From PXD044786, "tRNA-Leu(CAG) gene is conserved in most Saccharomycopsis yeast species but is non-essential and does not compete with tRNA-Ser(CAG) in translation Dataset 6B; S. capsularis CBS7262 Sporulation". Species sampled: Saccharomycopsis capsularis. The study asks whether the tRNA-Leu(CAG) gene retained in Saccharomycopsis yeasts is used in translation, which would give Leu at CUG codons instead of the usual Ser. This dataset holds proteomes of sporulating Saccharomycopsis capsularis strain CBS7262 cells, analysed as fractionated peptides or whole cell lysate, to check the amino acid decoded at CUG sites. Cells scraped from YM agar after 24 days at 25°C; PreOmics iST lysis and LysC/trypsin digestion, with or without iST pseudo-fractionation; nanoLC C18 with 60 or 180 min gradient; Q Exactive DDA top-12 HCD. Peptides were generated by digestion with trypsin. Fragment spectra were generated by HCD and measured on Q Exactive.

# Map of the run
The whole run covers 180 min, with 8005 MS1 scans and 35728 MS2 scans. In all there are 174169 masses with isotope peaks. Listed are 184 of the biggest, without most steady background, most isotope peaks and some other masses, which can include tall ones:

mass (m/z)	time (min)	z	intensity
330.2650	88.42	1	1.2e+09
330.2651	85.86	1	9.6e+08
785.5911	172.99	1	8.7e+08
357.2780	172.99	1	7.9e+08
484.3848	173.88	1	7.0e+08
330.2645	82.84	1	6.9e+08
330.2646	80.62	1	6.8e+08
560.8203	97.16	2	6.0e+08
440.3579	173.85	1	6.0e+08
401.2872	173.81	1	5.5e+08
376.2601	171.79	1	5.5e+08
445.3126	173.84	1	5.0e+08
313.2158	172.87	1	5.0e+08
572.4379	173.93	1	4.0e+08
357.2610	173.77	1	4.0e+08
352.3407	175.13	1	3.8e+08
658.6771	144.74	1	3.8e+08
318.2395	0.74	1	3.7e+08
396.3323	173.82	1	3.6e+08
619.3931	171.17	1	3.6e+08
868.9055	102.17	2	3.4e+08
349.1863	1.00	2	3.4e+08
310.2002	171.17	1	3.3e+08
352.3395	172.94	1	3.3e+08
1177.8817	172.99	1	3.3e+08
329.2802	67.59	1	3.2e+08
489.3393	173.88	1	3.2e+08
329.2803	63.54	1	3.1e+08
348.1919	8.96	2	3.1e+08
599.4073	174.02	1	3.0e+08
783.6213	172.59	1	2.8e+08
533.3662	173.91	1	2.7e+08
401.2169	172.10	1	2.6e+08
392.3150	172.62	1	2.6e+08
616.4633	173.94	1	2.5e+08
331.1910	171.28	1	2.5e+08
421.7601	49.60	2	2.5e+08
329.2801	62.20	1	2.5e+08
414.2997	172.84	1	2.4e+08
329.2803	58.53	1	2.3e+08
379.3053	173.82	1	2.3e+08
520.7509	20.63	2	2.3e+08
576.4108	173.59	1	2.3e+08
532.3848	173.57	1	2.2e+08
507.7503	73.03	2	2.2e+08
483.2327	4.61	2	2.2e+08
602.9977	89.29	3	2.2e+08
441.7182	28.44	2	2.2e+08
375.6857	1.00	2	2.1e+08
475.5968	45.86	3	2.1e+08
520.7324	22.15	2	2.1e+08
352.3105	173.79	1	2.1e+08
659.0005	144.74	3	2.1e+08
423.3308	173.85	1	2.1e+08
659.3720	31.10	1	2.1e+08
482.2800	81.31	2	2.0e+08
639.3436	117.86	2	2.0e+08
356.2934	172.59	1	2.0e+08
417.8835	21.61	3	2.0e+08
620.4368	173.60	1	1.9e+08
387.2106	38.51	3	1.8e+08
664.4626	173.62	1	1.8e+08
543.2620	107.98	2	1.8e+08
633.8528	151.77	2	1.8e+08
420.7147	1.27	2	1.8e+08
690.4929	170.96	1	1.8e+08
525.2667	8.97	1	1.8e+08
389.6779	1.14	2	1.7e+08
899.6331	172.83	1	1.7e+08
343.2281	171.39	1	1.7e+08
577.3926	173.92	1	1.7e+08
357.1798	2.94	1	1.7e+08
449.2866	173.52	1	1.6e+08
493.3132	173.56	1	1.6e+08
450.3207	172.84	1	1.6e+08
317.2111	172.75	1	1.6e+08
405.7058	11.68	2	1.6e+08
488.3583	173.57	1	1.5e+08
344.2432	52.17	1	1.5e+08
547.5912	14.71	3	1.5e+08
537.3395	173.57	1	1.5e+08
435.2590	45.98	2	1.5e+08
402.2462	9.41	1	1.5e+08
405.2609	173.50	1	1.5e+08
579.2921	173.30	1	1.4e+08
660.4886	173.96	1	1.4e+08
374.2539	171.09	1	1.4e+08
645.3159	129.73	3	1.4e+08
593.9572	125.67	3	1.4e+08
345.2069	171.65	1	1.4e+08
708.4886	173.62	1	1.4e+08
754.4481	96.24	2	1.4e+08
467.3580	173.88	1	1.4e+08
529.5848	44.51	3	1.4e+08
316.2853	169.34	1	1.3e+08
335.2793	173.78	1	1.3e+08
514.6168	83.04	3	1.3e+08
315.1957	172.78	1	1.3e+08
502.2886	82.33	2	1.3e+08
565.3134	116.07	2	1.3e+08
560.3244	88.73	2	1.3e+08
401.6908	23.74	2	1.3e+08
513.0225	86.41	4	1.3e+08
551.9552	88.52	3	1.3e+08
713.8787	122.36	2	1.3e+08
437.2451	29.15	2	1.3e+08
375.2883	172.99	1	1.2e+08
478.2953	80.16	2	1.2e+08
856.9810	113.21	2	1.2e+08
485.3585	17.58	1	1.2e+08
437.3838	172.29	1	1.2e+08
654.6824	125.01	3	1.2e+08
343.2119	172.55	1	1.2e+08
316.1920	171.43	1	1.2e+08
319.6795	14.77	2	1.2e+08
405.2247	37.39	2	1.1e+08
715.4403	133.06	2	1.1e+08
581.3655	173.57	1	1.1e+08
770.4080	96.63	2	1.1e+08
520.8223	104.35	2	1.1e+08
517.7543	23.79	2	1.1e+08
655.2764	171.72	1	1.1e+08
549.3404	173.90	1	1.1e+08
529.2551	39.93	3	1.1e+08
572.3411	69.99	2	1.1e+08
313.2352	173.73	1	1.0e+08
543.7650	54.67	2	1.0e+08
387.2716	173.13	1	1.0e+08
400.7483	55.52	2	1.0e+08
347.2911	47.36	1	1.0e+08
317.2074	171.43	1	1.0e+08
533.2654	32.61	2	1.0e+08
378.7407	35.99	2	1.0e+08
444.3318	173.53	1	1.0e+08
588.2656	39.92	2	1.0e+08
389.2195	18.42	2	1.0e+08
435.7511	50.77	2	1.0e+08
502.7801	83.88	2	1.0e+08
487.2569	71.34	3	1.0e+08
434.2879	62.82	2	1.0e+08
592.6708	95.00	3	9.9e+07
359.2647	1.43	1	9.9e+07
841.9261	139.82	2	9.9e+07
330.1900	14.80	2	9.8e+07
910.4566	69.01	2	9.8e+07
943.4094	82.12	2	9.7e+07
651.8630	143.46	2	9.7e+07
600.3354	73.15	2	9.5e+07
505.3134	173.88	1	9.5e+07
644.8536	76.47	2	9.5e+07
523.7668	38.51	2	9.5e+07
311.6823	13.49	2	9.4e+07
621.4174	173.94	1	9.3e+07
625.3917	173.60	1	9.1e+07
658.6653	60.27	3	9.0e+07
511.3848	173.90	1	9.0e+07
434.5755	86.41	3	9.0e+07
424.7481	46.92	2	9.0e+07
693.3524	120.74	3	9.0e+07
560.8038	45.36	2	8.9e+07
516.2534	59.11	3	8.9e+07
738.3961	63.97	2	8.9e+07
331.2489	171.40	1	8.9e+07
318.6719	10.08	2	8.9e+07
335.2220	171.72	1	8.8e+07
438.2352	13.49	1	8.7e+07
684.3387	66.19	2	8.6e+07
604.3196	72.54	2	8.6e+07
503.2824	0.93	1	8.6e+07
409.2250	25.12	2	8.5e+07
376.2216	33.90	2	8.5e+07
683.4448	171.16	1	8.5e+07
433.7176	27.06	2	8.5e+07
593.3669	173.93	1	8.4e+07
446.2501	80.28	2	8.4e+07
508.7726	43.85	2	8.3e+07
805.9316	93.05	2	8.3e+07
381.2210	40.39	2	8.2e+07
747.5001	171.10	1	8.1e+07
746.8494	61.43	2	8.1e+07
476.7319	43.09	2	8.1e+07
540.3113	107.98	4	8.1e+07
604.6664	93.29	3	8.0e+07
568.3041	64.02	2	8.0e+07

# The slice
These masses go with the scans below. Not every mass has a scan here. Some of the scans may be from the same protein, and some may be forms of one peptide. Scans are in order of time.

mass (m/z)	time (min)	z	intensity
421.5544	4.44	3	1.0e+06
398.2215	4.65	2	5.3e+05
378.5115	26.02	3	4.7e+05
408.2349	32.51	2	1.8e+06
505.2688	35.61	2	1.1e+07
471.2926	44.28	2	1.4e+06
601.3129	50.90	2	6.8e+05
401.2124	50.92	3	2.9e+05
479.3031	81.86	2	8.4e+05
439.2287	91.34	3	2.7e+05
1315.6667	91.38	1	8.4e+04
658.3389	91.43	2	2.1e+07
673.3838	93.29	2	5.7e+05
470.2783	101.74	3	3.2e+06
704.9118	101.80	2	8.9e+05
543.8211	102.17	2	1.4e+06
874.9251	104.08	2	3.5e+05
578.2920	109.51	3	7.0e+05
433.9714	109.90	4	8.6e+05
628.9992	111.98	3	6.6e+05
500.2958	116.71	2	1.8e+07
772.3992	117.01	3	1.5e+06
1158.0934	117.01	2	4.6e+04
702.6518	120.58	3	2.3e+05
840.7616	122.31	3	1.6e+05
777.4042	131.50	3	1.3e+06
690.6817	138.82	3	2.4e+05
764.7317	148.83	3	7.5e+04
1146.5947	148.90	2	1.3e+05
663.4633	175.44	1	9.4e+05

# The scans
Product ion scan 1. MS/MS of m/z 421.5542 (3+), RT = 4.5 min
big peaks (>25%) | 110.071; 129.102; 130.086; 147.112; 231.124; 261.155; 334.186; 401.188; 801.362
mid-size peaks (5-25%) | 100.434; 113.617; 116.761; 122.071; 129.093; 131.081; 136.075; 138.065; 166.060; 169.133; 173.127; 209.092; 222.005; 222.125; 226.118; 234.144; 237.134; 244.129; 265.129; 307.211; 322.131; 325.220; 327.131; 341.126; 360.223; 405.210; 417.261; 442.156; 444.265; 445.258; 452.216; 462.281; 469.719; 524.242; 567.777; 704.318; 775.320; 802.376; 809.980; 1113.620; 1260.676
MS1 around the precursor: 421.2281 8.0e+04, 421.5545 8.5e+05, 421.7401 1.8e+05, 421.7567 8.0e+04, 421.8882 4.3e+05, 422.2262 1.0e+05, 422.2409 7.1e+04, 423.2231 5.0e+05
Peptide candidates:
- KPVHPNDDVNK, secure
Peak identities: 110.071 = Imm-H; 129.102 = y1-H2O; 130.086 = y1-NH3; 131.081 = y2++; 147.112 = y1; 237.134 = int(VH); 244.129 = y2-NH3; 261.155 = y2; 307.211 = b3-H2O; 325.220 = b3; 327.131 = int(PND); 334.186 = int(PVH); 360.223 = y3; 401.188 = y7++; 442.156 = int(PNDD); 444.265 = b4-H2O; 445.258 = b4-NH3; 452.216 = b8++; 462.281 = b4; 469.719 = y8++; 567.777 = y10++; 704.318 = y6; 801.362 = y7

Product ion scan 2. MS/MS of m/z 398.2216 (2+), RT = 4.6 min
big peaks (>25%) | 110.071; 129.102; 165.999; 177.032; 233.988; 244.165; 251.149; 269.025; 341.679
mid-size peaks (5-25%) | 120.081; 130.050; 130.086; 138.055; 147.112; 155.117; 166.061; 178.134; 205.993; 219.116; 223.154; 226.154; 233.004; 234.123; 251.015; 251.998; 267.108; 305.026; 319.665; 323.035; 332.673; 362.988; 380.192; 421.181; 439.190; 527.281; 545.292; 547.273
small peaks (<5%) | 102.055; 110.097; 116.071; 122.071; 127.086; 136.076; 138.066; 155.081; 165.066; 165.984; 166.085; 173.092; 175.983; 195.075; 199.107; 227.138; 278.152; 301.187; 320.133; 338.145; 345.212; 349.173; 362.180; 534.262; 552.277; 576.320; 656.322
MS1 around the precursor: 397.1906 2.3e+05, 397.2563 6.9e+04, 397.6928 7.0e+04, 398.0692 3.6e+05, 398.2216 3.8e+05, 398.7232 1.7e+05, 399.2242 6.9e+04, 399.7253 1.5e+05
Peptide candidates:
- LHEATPK, secure
Peak identities: 102.055 = Imm-E; 110.071 = Imm-H; 129.102 = y1-H2O; 130.086 = y1-NH3; 147.112 = y1; 223.154 = a2; 226.154 = y2-H2O; 227.138 = y2-NH3; 244.165 = y2; 251.149 = b2; 320.133 = int(HEA-H2O); 332.673 = y6-H2O++; 338.145 = int(HEA); 341.679 = y6++; 345.212 = y3; 362.180 = b3-H2O; 380.192 = b3; 439.190 = int(HEAT); 527.281 = y5-H2O; 534.262 = b5-H2O; 545.292 = y5; 552.277 = b5

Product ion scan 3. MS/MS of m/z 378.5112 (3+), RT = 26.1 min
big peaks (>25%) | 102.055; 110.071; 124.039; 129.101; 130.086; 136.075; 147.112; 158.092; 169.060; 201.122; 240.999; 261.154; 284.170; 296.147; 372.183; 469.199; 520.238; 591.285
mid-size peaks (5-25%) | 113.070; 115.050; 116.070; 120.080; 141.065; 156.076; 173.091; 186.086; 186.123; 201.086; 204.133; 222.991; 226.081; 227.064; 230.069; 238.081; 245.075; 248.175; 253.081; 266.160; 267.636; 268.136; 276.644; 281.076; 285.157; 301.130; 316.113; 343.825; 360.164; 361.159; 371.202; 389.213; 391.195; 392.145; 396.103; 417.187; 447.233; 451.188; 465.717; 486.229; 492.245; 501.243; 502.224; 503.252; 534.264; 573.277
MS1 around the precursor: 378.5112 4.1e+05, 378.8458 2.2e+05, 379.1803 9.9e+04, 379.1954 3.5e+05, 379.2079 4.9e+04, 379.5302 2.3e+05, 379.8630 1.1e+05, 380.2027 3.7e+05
Peptide candidates:
- NAEDLGSYHK, secure
Peak identities: 102.055 = Imm-E; 110.071 = Imm-H; 129.101 = y1-H2O; 130.086 = y1-NH3; 136.075 = Imm-Y; 147.112 = y1; 158.092 = a2; 169.060 = b2-NH3; 186.086 = b2; 266.160 = y2-H2O; 267.636 = y4++; 284.170 = y2; 296.147 = y5++; 316.113 = int(AED); 447.233 = y3; 465.717 = y8-H2O++; 534.264 = y4; 573.277 = y5-H2O; 591.285 = y5

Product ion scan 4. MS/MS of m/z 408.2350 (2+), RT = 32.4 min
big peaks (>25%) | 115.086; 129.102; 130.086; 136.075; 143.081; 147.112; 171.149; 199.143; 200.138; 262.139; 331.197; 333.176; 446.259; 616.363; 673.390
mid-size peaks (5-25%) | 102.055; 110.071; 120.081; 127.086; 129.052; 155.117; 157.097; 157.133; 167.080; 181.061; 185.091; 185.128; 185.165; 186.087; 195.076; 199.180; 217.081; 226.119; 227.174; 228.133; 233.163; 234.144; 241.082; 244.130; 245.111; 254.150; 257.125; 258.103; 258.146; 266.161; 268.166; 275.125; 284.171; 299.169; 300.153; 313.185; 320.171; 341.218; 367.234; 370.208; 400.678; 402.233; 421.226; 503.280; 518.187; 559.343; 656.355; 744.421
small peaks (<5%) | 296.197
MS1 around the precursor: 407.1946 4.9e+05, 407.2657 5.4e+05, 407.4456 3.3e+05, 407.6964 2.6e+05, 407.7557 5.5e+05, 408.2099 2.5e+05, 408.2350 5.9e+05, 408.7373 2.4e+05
Peptide candidates:
- AANLLADK, secure
Peak identities: 115.086 = a2; 129.102 = y1-H2O; 130.086 = y1-NH3; 143.081 = b2; 147.112 = y1; 244.130 = y2-H2O; 245.111 = y2-NH3; 257.125 = b3; 262.139 = y2; 299.169 = int(ANL); 300.153 = int(LAD); 333.176 = y3; 341.218 = int(NLL); 370.208 = b4; 446.259 = y4; 559.343 = y5; 656.355 = y6-NH3; 673.390 = y6; 744.421 = y7

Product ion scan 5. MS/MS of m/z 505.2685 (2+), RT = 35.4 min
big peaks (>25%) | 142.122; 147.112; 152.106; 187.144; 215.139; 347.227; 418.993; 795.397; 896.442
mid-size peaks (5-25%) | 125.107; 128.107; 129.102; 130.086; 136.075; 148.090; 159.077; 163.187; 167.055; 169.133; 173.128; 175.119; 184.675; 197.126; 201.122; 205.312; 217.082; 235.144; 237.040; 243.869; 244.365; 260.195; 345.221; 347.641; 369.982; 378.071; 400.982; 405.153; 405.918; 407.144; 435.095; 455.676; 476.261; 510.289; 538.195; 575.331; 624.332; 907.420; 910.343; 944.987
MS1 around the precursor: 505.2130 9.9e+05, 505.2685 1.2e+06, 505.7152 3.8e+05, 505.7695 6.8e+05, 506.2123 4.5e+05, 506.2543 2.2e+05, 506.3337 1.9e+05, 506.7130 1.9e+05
Peptide candidates:
- LTGNNYSLK, secure
Peak identities: 129.102 = y1-H2O; 130.086 = y1-NH3; 136.075 = Imm-Y; 147.112 = y1; 159.077 = int(TG); 173.128 = int(SL-CO); 187.144 = a2; 197.126 = b2-H2O; 201.122 = int(SL); 215.139 = b2; 260.195 = y2; 347.227 = y3; 510.289 = y4; 624.332 = y5; 795.397 = y7; 896.442 = y8

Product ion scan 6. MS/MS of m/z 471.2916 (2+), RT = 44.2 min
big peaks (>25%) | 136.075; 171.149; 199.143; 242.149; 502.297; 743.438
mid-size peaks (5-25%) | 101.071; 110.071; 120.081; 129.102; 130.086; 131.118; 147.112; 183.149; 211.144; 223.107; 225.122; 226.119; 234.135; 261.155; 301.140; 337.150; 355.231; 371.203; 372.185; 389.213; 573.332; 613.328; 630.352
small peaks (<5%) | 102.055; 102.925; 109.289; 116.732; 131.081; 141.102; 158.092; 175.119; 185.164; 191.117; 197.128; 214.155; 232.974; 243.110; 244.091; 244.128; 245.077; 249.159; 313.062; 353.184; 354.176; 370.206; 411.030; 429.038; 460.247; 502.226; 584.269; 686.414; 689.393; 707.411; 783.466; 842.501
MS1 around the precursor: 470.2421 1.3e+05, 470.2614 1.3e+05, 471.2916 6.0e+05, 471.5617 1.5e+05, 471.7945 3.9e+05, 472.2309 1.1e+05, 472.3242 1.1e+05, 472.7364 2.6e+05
Peptide candidates:
- VVLQIQNK, secure
Peak identities: 101.071 = Imm-Q; 129.102 = y1-H2O; 130.086 = y1-NH3; 147.112 = y1; 171.149 = a2; 199.143 = b2; 214.155 = int(LQ-CO); 242.149 = int(LQ); 243.110 = int(QN); 244.128 = y2-NH3; 261.155 = y2; 355.231 = int(LQI); 370.206 = int(QIQ); 371.203 = y3-H2O; 372.185 = y3-NH3; 389.213 = y3; 502.297 = y4; 613.328 = y5-NH3; 630.352 = y5; 743.438 = y6; 842.501 = y7

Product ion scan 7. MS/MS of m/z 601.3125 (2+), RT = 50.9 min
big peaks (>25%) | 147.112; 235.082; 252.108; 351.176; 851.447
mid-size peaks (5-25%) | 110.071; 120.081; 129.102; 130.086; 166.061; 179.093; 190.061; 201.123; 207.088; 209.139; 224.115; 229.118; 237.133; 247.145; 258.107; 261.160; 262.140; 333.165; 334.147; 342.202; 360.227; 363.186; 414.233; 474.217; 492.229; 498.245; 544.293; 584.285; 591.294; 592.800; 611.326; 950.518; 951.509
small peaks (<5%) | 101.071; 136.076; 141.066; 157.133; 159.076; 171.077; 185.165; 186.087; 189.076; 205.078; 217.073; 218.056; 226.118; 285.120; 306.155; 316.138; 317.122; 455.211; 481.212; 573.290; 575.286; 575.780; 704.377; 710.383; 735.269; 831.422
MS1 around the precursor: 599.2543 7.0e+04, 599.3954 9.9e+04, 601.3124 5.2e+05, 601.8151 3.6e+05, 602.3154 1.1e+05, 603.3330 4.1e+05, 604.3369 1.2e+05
Peptide candidates:
- NHVFLVETDK, secure
Peak identities: 110.071 = Imm-H; 120.081 = Imm-F; 129.102 = y1-H2O; 130.086 = y1-NH3; 147.112 = y1; 201.123 = int(VE-CO); 209.139 = int(HV-CO); 224.115 = a2; 229.118 = int(VE); 235.082 = b2-NH3; 237.133 = int(HV); 247.145 = int(VF); 252.108 = b2; 261.160 = int(FL); 262.140 = y2; 333.165 = b3-H2O; 334.147 = b3-NH3; 342.202 = int(LVE); 351.176 = b3; 360.227 = int(VFL); 363.186 = y3; 474.217 = y4-H2O; 492.229 = y4; 498.245 = b4; 544.293 = y9++; 573.290 = y5-H2O; 591.294 = y5; 592.800 = parent-NH3++; 611.326 = b5; 704.377 = y6; 851.447 = y7; 950.518 = y8

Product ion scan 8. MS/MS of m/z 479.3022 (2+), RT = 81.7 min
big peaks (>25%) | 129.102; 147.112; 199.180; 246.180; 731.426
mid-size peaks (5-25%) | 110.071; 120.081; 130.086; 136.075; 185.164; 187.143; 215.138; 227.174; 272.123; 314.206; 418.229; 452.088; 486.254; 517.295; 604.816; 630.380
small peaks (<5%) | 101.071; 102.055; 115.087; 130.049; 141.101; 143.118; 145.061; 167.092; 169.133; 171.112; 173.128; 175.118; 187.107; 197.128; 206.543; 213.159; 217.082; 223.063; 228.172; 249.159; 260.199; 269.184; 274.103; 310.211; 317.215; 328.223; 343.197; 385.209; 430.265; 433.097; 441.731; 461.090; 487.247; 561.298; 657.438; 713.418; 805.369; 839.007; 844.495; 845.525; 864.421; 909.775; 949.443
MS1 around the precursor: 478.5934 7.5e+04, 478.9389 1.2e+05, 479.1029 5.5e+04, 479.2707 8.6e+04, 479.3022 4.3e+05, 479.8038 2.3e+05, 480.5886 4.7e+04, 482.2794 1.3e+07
Peptide candidates:
- LITLVGDVK, probable
Peak identities: 129.102 = y1-H2O; 130.086 = y1-NH3; 147.112 = y1; 185.164 = int(LV-CO); 187.143 = int(IT-CO); 197.128 = int(IT-H2O); 199.180 = a2; 213.159 = int(LV); 215.138 = int(IT); 227.174 = b2; 228.172 = y2-H2O; 246.180 = y2; 272.123 = int(VGD); 310.211 = b3-H2O; 314.206 = int(TLV); 328.223 = b3; 343.197 = y3-H2O; 385.209 = int(LVGD); 418.229 = y4; 517.295 = y5; 630.380 = y6; 713.418 = y7-H2O; 731.426 = y7

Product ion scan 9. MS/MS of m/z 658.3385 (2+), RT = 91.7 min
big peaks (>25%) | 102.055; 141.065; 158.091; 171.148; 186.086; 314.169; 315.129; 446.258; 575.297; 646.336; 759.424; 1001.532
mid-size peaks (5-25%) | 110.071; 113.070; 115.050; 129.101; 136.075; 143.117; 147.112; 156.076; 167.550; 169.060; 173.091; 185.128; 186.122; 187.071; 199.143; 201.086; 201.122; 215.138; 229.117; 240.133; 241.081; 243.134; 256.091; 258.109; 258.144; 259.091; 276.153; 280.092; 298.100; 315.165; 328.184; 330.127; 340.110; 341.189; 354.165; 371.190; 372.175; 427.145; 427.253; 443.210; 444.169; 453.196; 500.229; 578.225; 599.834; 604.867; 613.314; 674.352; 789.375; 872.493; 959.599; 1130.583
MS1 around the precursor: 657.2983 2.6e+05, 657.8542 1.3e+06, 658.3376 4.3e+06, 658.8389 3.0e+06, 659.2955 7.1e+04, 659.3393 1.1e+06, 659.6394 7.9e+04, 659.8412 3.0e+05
Peptide candidates:
- NAEELIAQ(deam)GIEK, secure
Peak identities: 102.055 = Imm-E; 129.101 = y1-H2O; 147.112 = y1; 158.091 = a2; 169.060 = b2-NH3; 173.091 = int(AE-CO); 185.128 = int(IA); 186.086 = b2; 187.071 = int(Q(deam)G); 201.086 = int(AE); 215.138 = int(EL-CO); 241.081 = int(EE-H2O); 243.134 = int(EL); 258.109 = int(AQ(deam)G); 258.144 = y2-H2O; 259.091 = int(EE); 276.153 = y2; 298.100 = b3-NH3; 314.169 = int(IAQ(deam)); 315.129 = b3; 315.165 = y6-NH3++; 330.127 = int(AEE); 354.165 = int(EEL-H2O); 371.190 = int(IAQ(deam)G); 372.175 = int(EEL); 427.145 = b4-NH3; 427.253 = int(ELIA); 443.210 = int(AEEL); 444.169 = b4; 446.258 = y4; 575.297 = y5; 646.336 = y6; 759.424 = y7; 872.493 = y8; 1001.532 = y9; 1130.583 = y10

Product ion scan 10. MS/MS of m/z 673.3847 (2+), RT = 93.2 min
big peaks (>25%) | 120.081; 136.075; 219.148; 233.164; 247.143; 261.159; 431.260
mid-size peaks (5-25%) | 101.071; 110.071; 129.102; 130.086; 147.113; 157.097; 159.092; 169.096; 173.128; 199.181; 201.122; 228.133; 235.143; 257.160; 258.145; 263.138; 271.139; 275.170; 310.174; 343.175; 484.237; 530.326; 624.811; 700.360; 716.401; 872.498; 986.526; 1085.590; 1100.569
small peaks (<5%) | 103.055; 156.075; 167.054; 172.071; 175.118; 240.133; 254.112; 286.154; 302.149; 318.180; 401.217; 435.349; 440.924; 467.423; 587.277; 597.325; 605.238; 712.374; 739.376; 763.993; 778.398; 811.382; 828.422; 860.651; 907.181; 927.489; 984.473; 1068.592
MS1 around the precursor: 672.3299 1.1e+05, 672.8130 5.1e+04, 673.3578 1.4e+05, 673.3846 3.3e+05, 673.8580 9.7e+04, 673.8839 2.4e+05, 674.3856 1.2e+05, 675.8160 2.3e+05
Peptide candidates:
- IFVNGVWVGVQK, secure
Peak identities: 101.071 = Imm-Q; 120.081 = Imm-F; 129.102 = y1-H2O; 130.086 = y1-NH3; 147.113 = y1; 157.097 = int(GV); 159.092 = Imm-W; 172.071 = int(NG); 219.148 = int(FV-CO); 228.133 = int(VQ); 233.164 = a2; 247.143 = int(FV); 257.160 = y2-H2O; 258.145 = y2-NH3; 261.159 = b2; 271.139 = int(VNG); 275.170 = y2; 286.154 = int(VW); 343.175 = int(GVW); 431.260 = y4; 530.326 = y5; 716.401 = y6; 872.498 = y8; 986.526 = y9; 1068.592 = y10-NH3; 1085.590 = y10

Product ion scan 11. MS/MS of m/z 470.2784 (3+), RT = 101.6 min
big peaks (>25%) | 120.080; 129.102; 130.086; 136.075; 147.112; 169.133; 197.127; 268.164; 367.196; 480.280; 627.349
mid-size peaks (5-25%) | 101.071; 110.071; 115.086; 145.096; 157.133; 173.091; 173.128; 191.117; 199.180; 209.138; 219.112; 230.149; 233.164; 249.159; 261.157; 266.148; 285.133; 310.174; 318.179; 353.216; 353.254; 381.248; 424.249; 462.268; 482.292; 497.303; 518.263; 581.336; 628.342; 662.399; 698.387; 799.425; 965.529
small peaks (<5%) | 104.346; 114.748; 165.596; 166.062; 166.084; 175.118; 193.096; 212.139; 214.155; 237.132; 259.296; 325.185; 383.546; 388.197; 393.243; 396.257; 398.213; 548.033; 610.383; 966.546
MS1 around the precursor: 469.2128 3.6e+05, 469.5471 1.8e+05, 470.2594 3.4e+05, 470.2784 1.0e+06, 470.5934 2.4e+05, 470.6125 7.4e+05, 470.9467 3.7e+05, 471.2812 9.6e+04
Peptide candidates:
- TKPVALTAFLGYK, secure
Peak identities: 120.080 = Imm-F; 129.102 = y1-H2O; 130.086 = y1-NH3; 136.075 = Imm-Y; 145.096 = int(TA-CO); 147.112 = y1; 169.133 = int(PV-CO); 173.091 = int(TA); 191.117 = int(AF-CO); 197.127 = int(PV); 212.139 = b2-H2O; 219.112 = int(AF); 230.149 = b2; 233.164 = int(FL-CO); 249.159 = b5++; 261.157 = int(FL); 268.164 = int(PVA); 310.174 = y2; 318.179 = int(FLG); 367.196 = y3; 381.248 = int(PVAL); 396.257 = int(KPVA); 462.268 = y4-H2O; 480.280 = y4; 482.292 = int(PVALT); 497.303 = b5; 581.336 = y11-H2O++; 610.383 = b6; 627.349 = y5; 698.387 = y6; 799.425 = y7; 965.529 = y9-H2O

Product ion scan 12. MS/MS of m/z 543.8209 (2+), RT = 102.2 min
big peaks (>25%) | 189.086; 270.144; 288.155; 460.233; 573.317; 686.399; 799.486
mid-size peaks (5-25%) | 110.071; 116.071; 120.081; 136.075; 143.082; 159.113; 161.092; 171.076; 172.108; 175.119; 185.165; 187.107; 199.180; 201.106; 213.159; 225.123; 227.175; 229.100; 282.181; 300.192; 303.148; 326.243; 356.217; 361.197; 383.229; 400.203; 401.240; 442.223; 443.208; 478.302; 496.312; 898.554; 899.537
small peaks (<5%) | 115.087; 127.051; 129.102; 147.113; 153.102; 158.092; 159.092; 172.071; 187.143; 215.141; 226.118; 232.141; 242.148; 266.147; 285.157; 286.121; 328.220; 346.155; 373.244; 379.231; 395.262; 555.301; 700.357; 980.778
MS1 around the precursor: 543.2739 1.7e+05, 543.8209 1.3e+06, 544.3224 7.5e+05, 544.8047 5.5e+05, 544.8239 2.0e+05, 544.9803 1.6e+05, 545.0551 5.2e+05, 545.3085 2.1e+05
Peptide candidates:
- TSVLLLPMGR, secure
Peak identities: 158.092 = y1-NH3; 159.113 = int(SV-CO); 161.092 = a2; 171.076 = b2-H2O; 175.119 = y1; 185.165 = int(VL-CO); 187.107 = int(SV); 189.086 = b2; 199.180 = int(LL-CO); 201.106 = int(PM-CO); 213.159 = int(VL); 227.175 = int(LL); 229.100 = int(PM); 232.141 = y2; 270.144 = b3-H2O; 282.181 = int(SVL-H2O); 286.121 = int(PMG); 288.155 = b3; 300.192 = int(SVL); 326.243 = int(VLL); 346.155 = y3-NH3; 373.244 = a4; 383.229 = b4-H2O; 401.240 = b4; 442.223 = y4-H2O; 443.208 = y4-NH3; 460.233 = y4; 496.312 = b5-H2O; 573.317 = y5; 686.399 = y6; 799.486 = y7; 898.554 = y8

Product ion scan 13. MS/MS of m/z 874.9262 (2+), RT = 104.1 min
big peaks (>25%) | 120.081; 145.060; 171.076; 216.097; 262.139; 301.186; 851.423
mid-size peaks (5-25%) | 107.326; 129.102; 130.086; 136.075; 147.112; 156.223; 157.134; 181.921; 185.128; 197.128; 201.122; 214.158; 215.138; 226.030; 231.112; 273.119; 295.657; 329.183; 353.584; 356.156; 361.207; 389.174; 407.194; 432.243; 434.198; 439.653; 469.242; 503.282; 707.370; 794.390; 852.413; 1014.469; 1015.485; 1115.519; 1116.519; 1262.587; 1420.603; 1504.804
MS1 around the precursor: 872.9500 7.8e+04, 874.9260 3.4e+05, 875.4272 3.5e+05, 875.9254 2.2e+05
Peptide candidates:
- SGAIGTFTYGSAFGAVDK, secure
Peak identities: 120.081 = Imm-F; 129.102 = y1-H2O; 130.086 = y1-NH3; 136.075 = Imm-Y; 145.060 = b2; 147.112 = y1; 157.134 = int(AI-CO); 185.128 = int(AI); 216.097 = b3; 262.139 = y2; 301.186 = a4; 329.183 = b4; 361.207 = y3; 407.194 = int(GTFT); 432.243 = y4; 469.242 = b6-H2O; 707.370 = y7; 851.423 = y9; 1115.519 = y11; 1116.519 = y11 isotope; 1262.587 = y12

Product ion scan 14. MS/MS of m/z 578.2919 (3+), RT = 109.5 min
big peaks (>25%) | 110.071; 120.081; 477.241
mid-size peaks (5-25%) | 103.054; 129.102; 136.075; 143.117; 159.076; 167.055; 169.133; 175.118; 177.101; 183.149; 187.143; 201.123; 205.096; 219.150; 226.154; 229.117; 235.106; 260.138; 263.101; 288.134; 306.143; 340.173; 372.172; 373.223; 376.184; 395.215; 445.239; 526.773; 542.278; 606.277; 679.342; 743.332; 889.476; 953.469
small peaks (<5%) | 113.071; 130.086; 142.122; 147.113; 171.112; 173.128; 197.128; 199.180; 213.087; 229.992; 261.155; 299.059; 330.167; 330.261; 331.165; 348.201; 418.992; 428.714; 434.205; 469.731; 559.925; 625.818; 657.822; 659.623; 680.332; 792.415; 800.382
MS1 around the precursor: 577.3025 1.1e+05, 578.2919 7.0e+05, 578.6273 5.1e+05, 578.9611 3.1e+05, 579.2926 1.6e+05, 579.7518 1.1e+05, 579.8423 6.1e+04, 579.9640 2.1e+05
Peptide candidates:
- FGTIDFVPIHYMHR, secure
Peak identities: 110.071 = Imm-H; 120.081 = Imm-F; 136.075 = Imm-Y; 159.076 = int(GT); 169.133 = int(VP-CO); 175.118 = y1; 177.101 = a2; 197.128 = int(VP); 201.123 = int(ID-CO); 205.096 = b2; 229.117 = int(ID); 235.106 = int(DF-CO); 263.101 = int(DF); 288.134 = b3-H2O; 306.143 = b3; 348.201 = int(PIH); 372.172 = y5++; 376.184 = int(IDF); 428.714 = y6++; 477.241 = y7++; 526.773 = y8++; 606.277 = y4; 657.822 = y10++; 743.332 = y5; 953.469 = y7

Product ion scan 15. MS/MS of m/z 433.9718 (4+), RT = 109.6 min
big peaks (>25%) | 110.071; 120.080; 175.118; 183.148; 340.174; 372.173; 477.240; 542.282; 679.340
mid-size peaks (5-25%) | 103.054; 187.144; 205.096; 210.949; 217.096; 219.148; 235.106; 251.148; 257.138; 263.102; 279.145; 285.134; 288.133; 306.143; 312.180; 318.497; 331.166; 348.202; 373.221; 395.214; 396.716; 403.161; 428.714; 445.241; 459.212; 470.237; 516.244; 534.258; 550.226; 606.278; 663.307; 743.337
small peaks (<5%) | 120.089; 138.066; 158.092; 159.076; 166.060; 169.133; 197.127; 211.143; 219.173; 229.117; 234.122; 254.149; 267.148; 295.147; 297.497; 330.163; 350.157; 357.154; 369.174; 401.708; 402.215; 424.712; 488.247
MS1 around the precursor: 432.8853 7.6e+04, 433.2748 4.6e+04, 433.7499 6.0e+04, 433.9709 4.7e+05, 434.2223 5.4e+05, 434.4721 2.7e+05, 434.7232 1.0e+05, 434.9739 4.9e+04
The same neutral mass as scan 14, in a different charge state and at about the same time. The peaks in common include scan 14's b2, b3, y1, y4, y5, y5++, y6++ and y7++.
Peptide candidates:
- FGTIDFVPIHYMHR, secure
Peak identities: 110.071 = Imm-H; 120.080 = Imm-F; 158.092 = y1-NH3; 159.076 = int(GT); 169.133 = int(VP-CO); 175.118 = y1; 183.148 = int(PI-CO); 197.127 = int(VP); 205.096 = b2; 211.143 = int(PI); 229.117 = int(ID); 235.106 = int(DF-CO); 251.148 = int(IH); 263.102 = int(DF); 288.133 = b3-H2O; 295.147 = y2-NH3; 306.143 = b3; 312.180 = y2; 318.497 = y7+++; 330.163 = int(TID); 348.202 = int(PIH); 372.173 = y5++; 428.714 = y6++; 477.240 = y7++; 516.244 = b5-H2O; 534.258 = b5; 606.278 = y4; 663.307 = b6-H2O; 743.337 = y5

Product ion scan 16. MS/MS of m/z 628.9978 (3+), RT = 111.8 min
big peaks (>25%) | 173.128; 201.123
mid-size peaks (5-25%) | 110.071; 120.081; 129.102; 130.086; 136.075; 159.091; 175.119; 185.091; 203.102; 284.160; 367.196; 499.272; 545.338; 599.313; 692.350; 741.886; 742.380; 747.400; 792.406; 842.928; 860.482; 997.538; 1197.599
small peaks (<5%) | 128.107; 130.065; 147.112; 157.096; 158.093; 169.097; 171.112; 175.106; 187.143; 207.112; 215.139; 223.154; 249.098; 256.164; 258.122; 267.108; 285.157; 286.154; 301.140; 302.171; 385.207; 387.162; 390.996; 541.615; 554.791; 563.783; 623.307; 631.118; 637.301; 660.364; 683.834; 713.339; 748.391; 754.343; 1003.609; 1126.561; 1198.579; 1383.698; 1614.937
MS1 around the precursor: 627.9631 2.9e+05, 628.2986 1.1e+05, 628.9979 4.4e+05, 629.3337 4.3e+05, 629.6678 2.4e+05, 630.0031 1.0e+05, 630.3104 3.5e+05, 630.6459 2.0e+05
Peptide candidates: unassigned

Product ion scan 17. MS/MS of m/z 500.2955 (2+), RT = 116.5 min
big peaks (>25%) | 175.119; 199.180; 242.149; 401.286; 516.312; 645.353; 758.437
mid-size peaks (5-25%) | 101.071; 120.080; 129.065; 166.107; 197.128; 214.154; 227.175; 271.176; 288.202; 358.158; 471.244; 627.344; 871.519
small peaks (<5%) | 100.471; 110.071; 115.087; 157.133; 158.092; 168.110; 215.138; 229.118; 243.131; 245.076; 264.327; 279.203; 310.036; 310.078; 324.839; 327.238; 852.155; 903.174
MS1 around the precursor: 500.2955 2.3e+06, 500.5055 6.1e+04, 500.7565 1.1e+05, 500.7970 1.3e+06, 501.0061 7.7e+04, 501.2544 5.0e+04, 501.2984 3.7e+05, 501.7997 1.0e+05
Peptide candidates:
- GALIEDLLR, secure
Peak identities: 101.071 = a2; 129.065 = b2; 158.092 = y1-NH3; 175.119 = y1; 199.180 = int(LI-CO); 214.154 = a3; 215.138 = int(IE-CO); 227.175 = int(LI); 229.118 = int(DL); 242.149 = b3; 243.131 = int(IE); 245.076 = int(ED); 271.176 = y2-NH3; 288.202 = y2; 358.158 = int(IED); 401.286 = y3; 471.244 = int(LIED); 516.312 = y4; 627.344 = y5-H2O; 645.353 = y5; 758.437 = y6; 871.519 = y7

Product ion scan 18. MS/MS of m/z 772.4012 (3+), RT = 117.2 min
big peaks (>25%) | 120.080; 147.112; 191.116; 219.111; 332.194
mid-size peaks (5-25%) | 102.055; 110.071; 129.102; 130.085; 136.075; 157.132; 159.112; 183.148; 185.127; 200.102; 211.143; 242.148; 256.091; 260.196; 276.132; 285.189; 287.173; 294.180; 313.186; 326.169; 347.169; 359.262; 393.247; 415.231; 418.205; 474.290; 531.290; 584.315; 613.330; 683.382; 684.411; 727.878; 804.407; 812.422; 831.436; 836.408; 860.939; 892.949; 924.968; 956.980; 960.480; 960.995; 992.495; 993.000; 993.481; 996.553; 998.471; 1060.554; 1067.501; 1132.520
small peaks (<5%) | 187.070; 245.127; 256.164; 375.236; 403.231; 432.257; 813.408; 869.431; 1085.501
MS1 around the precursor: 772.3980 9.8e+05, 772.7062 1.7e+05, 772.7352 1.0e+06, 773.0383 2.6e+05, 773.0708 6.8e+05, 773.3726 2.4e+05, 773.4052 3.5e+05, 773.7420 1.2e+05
Peptide candidates:
- FALAGAIGC(cam)GVTHGSMTPIDVIK, secure
Peak identities: 110.071 = Imm-H; 120.080 = Imm-F; 129.102 = y1-H2O; 130.085 = y1-NH3; 147.112 = y1; 157.132 = int(AL-CO); 183.148 = int(PI-CO); 185.127 = int(AL); 191.116 = a2; 200.102 = int(AGA); 211.143 = int(PI); 219.111 = b2; 242.148 = int(LAG); 256.164 = int(ALA); 260.196 = y2; 313.186 = int(ALAG); 326.169 = int(PID); 332.194 = b3; 359.262 = y3; 375.236 = a4; 403.231 = b4; 474.290 = y4; 531.290 = b6; 683.382 = b8-H2O; 727.878 = y14++; 836.408 = y16++; 892.949 = y17++; 956.980 = y19++; 992.495 = y20++; 993.000 = y20++ isotope; 1060.554 = y10

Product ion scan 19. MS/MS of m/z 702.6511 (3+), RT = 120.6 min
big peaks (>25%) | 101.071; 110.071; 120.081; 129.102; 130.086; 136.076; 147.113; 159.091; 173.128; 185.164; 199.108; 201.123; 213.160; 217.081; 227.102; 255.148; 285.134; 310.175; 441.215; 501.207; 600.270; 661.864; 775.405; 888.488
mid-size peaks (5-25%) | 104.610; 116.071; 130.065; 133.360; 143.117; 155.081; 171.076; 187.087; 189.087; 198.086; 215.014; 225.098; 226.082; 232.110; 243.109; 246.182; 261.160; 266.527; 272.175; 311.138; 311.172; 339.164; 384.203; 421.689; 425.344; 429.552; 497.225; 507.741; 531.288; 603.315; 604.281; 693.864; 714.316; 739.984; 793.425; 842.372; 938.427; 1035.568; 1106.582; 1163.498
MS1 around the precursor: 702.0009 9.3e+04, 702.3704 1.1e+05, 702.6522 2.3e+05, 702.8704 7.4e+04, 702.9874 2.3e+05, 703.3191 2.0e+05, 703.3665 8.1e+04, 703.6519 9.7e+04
Peptide candidates:
- TDFHVNQTPEWFYMYK, secure
Peak identities: 101.071 = Imm-Q; 110.071 = Imm-H; 120.081 = Imm-F; 129.102 = y1-H2O; 130.086 = y1-NH3; 136.076 = Imm-Y; 147.113 = y1; 159.091 = Imm-W; 189.087 = a2; 217.081 = b2; 310.175 = y2; 384.203 = int(FHV); 421.689 = b7++; 441.215 = y3; 501.207 = b4; 600.270 = b5; 604.281 = y4; 714.316 = b6; 842.372 = b7

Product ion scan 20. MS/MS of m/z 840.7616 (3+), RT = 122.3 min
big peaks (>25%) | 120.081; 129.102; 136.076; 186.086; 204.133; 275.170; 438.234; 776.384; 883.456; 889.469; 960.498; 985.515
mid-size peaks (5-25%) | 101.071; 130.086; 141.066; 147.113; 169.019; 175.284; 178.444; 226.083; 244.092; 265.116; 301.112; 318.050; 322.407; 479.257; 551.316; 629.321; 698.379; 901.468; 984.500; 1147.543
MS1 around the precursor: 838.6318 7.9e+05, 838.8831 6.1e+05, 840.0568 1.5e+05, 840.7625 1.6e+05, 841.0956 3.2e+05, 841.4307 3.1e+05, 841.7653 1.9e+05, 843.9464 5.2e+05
Peptide candidates:
- LREETFIANEGIYTGQFIYAGK, secure
Peak identities: 101.071 = Imm-Q; 120.081 = Imm-F; 129.102 = y1-H2O; 130.086 = y1-NH3; 136.076 = Imm-Y; 147.113 = y1; 186.086 = int(AN); 204.133 = y2; 226.083 = int(NE-H2O); 244.092 = int(NE); 265.116 = int(YT); 275.170 = y3; 301.112 = int(NEG); 438.234 = y4; 551.316 = y5; 629.321 = b5; 698.379 = y6; 776.384 = b6; 883.456 = y8; 889.469 = b7; 960.498 = b8; 984.500 = y9

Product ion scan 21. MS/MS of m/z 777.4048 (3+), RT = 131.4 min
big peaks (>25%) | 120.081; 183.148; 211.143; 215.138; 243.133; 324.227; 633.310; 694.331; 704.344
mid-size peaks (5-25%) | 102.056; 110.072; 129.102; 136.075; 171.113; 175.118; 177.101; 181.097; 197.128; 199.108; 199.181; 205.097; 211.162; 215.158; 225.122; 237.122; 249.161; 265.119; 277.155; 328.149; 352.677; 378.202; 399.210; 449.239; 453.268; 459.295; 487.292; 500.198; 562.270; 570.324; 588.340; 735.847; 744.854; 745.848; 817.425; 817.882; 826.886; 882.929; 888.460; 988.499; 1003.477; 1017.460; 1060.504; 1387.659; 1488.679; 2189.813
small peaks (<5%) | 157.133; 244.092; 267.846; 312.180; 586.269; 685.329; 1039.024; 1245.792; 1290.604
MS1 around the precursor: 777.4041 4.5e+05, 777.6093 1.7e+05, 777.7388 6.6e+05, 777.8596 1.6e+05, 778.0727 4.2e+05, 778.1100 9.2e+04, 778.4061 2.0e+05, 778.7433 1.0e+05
Peptide candidates:
- ELLPIIYTPTEGDAIAAYSHR, secure
Peak identities: 102.056 = a1; 110.072 = Imm-H; 136.075 = Imm-Y; 171.113 = int(TP-CO); 175.118 = y1; 181.097 = int(TP-H2O); 183.148 = int(LP-CO); 199.108 = int(TP); 211.143 = int(LP); 215.138 = a2; 225.122 = b2-H2O; 237.122 = int(YT-CO); 243.133 = b2; 244.092 = int(GDA); 249.161 = int(IY-CO); 265.119 = int(YT); 277.155 = int(IY); 312.180 = y2; 324.227 = int(LLP); 328.149 = int(PTE); 352.677 = y6++; 378.202 = int(IYT); 399.210 = y3; 453.268 = b4; 487.292 = int(PIIY); 500.198 = int(PTEGD); 562.270 = y4; 586.269 = y11-H2O++; 588.340 = int(PIIYT); 633.310 = y5; 685.329 = y13-H2O++; 694.331 = y13++; 704.344 = y6; 735.847 = y14-H2O++; 744.854 = y14++; 817.425 = y7; 817.882 = y15-NH3++; 882.929 = y16++; 888.460 = y8; 1003.477 = y9; 1060.504 = y10; 1290.604 = y12; 1387.659 = y13; 1488.679 = y14

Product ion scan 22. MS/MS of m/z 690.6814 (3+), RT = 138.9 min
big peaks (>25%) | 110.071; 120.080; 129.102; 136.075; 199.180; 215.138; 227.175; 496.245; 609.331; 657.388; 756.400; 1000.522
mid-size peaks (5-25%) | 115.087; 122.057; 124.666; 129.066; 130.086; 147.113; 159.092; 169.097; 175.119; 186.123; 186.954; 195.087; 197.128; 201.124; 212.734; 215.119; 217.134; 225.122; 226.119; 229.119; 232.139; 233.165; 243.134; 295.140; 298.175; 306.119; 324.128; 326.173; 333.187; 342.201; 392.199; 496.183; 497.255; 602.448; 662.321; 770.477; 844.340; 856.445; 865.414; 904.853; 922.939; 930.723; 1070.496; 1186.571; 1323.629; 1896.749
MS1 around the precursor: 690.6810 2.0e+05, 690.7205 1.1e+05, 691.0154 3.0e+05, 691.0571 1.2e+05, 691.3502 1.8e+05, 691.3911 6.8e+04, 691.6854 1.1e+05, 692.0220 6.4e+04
Peptide candidates:
- ILDLYEHGEPFFLYTGR, secure
Peak identities: 110.071 = Imm-H; 120.080 = Imm-F; 136.075 = Imm-Y; 175.119 = y1; 195.087 = int(HG); 199.180 = a2; 201.124 = int(LD-CO); 227.175 = b2; 229.119 = int(LD); 232.139 = y2; 295.140 = int(FF); 306.119 = int(EHG-H2O); 324.128 = int(EHG); 333.187 = y3; 342.201 = b3; 496.245 = y4; 609.331 = y5; 662.321 = y11++; 756.400 = y6; 1000.522 = y8; 1070.496 = b9; 1186.571 = y10; 1323.629 = y11

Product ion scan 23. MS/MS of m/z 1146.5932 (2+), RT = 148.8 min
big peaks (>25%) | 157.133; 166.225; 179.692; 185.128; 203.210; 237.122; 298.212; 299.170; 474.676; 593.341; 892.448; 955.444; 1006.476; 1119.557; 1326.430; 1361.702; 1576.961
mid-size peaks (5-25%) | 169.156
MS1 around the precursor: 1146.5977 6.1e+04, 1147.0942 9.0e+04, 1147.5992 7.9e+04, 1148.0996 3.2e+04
Peptide candidates:
- AILANPSTYEILNPSDFGLTR, probable
Peak identities: 157.133 = a2; 185.128 = b2; 298.212 = b3; 299.170 = int(LAN); 593.341 = y5; 892.448 = y8; 1361.702 = y12

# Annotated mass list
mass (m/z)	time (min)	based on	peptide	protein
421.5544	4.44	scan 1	KPVHPNDDVNK	fumarate hydratase (A0AAV5QR16)
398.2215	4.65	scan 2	LHEATPK	Malic enzyme (A0AAV5QQU4)
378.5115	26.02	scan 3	NAEDLGSYHK	Proteasome core particle subunit alpha 6 (A0AAV5QPP7)
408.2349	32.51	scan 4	AANLLADK	Proteasome core particle subunit alpha 6 (A0AAV5QPP7)
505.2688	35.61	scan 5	LTGNNYSLK	Peptidase M24 domain-containing protein (A0AAV5QPR5)
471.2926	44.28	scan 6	VVLQIQNK	Carnitine:acyl carnitine antiporter (A0AAV5QHG9)
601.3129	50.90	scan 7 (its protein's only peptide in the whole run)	NHVFLVETDK	Altered inheritance of mitochondria protein 18, mitochondrial (A0AAV5QNQ2) (rests on one peptide)
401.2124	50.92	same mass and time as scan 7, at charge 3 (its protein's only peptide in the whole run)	NHVFLVETDK	Altered inheritance of mitochondria protein 18, mitochondrial (A0AAV5QNQ2) (rests on one peptide)
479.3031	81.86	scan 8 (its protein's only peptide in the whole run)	LITLVGDVK	Ribose-phosphate pyrophosphokinase 1 (A0AAV5QL11) (rests on one peptide)
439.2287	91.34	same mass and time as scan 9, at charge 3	NAEELIAQ(deam)GIEK	Ribosomal protein P2A (A0AAV5QNR6)
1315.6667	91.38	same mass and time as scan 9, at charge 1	NAEELIAQ(deam)GIEK	Ribosomal protein P2A (A0AAV5QNR6)
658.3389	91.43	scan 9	NAEELIAQ(deam)GIEK	Ribosomal protein P2A (A0AAV5QNR6)
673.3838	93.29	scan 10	IFVNGVWVGVQK	DNA-directed RNA polymerase subunit beta (I6ZVJ0)
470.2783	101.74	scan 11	TKPVALTAFLGYK	Large ribosomal subunit protein uL3 (A0AAV5QS49)
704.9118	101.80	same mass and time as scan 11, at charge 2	TKPVALTAFLGYK	Large ribosomal subunit protein uL3 (A0AAV5QS49)
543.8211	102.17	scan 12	TSVLLLPMGR	Metallodipeptidase (A0AAV5QEC6)
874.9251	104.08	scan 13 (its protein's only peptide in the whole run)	SGAIGTFTYGSAFGAVDK	NAD(P)-binding protein (A0AAV5QJW5) (rests on one peptide)
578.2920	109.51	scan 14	FGTIDFVPIHYMHR	Trehalose-6-phosphate synthase (A0AAV5QR85)
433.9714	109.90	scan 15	FGTIDFVPIHYMHR	Trehalose-6-phosphate synthase (A0AAV5QR85)
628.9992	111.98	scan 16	not assigned	-
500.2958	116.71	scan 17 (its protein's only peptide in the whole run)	GALIEDLLR	NADP-dependent oxidoreductase domain-containing protein (A0AAV5QTK8) (rests on one peptide)
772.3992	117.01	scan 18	FALAGAIGC(cam)GVTHGSMTPIDVIK	Mir1 protein (A0AAV5QFU0)
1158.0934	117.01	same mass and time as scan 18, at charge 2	FALAGAIGC(cam)GVTHGSMTPIDVIK	Mir1 protein (A0AAV5QFU0)
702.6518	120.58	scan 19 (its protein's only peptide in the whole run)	TDFHVNQTPEWFYMYK	BNA1 (rests on one peptide)
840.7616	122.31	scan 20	LREETFIANEGIYTGQFIYAGK	Ribosomal 60S subunit protein L2B (A0AAV5QVW7)
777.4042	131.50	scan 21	ELLPIIYTPTEGDAIAAYSHR	Malic enzyme (A0AAV5QQU4)
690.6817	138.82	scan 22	ILDLYEHGEPFFLYTGR	Tryptophan--tRNA ligase, cytoplasmic (A0AAV5QH38)
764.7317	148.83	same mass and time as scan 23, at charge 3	AILANPSTYEILNPSDFGLTR	homocitrate synthase (A0AAV5QDG0)
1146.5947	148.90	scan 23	AILANPSTYEILNPSDFGLTR	homocitrate synthase (A0AAV5QDG0)
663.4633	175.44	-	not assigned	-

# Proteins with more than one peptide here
- Scans 2 and 21: 2 peptides of Malic enzyme (DASC09_046180, A0AAV5QQU4, Saccharomycopsis crataegensis). These scans cover residues 111-131 and 434-440 of its 591 residues.
- Scans 3 and 4: 2 peptides of Proteasome core particle subunit alpha 6 (DASC09_039890, A0AAV5QPP7, Saccharomycopsis crataegensis). These scans cover residues 52-61 and 108-115 of its 261 residues.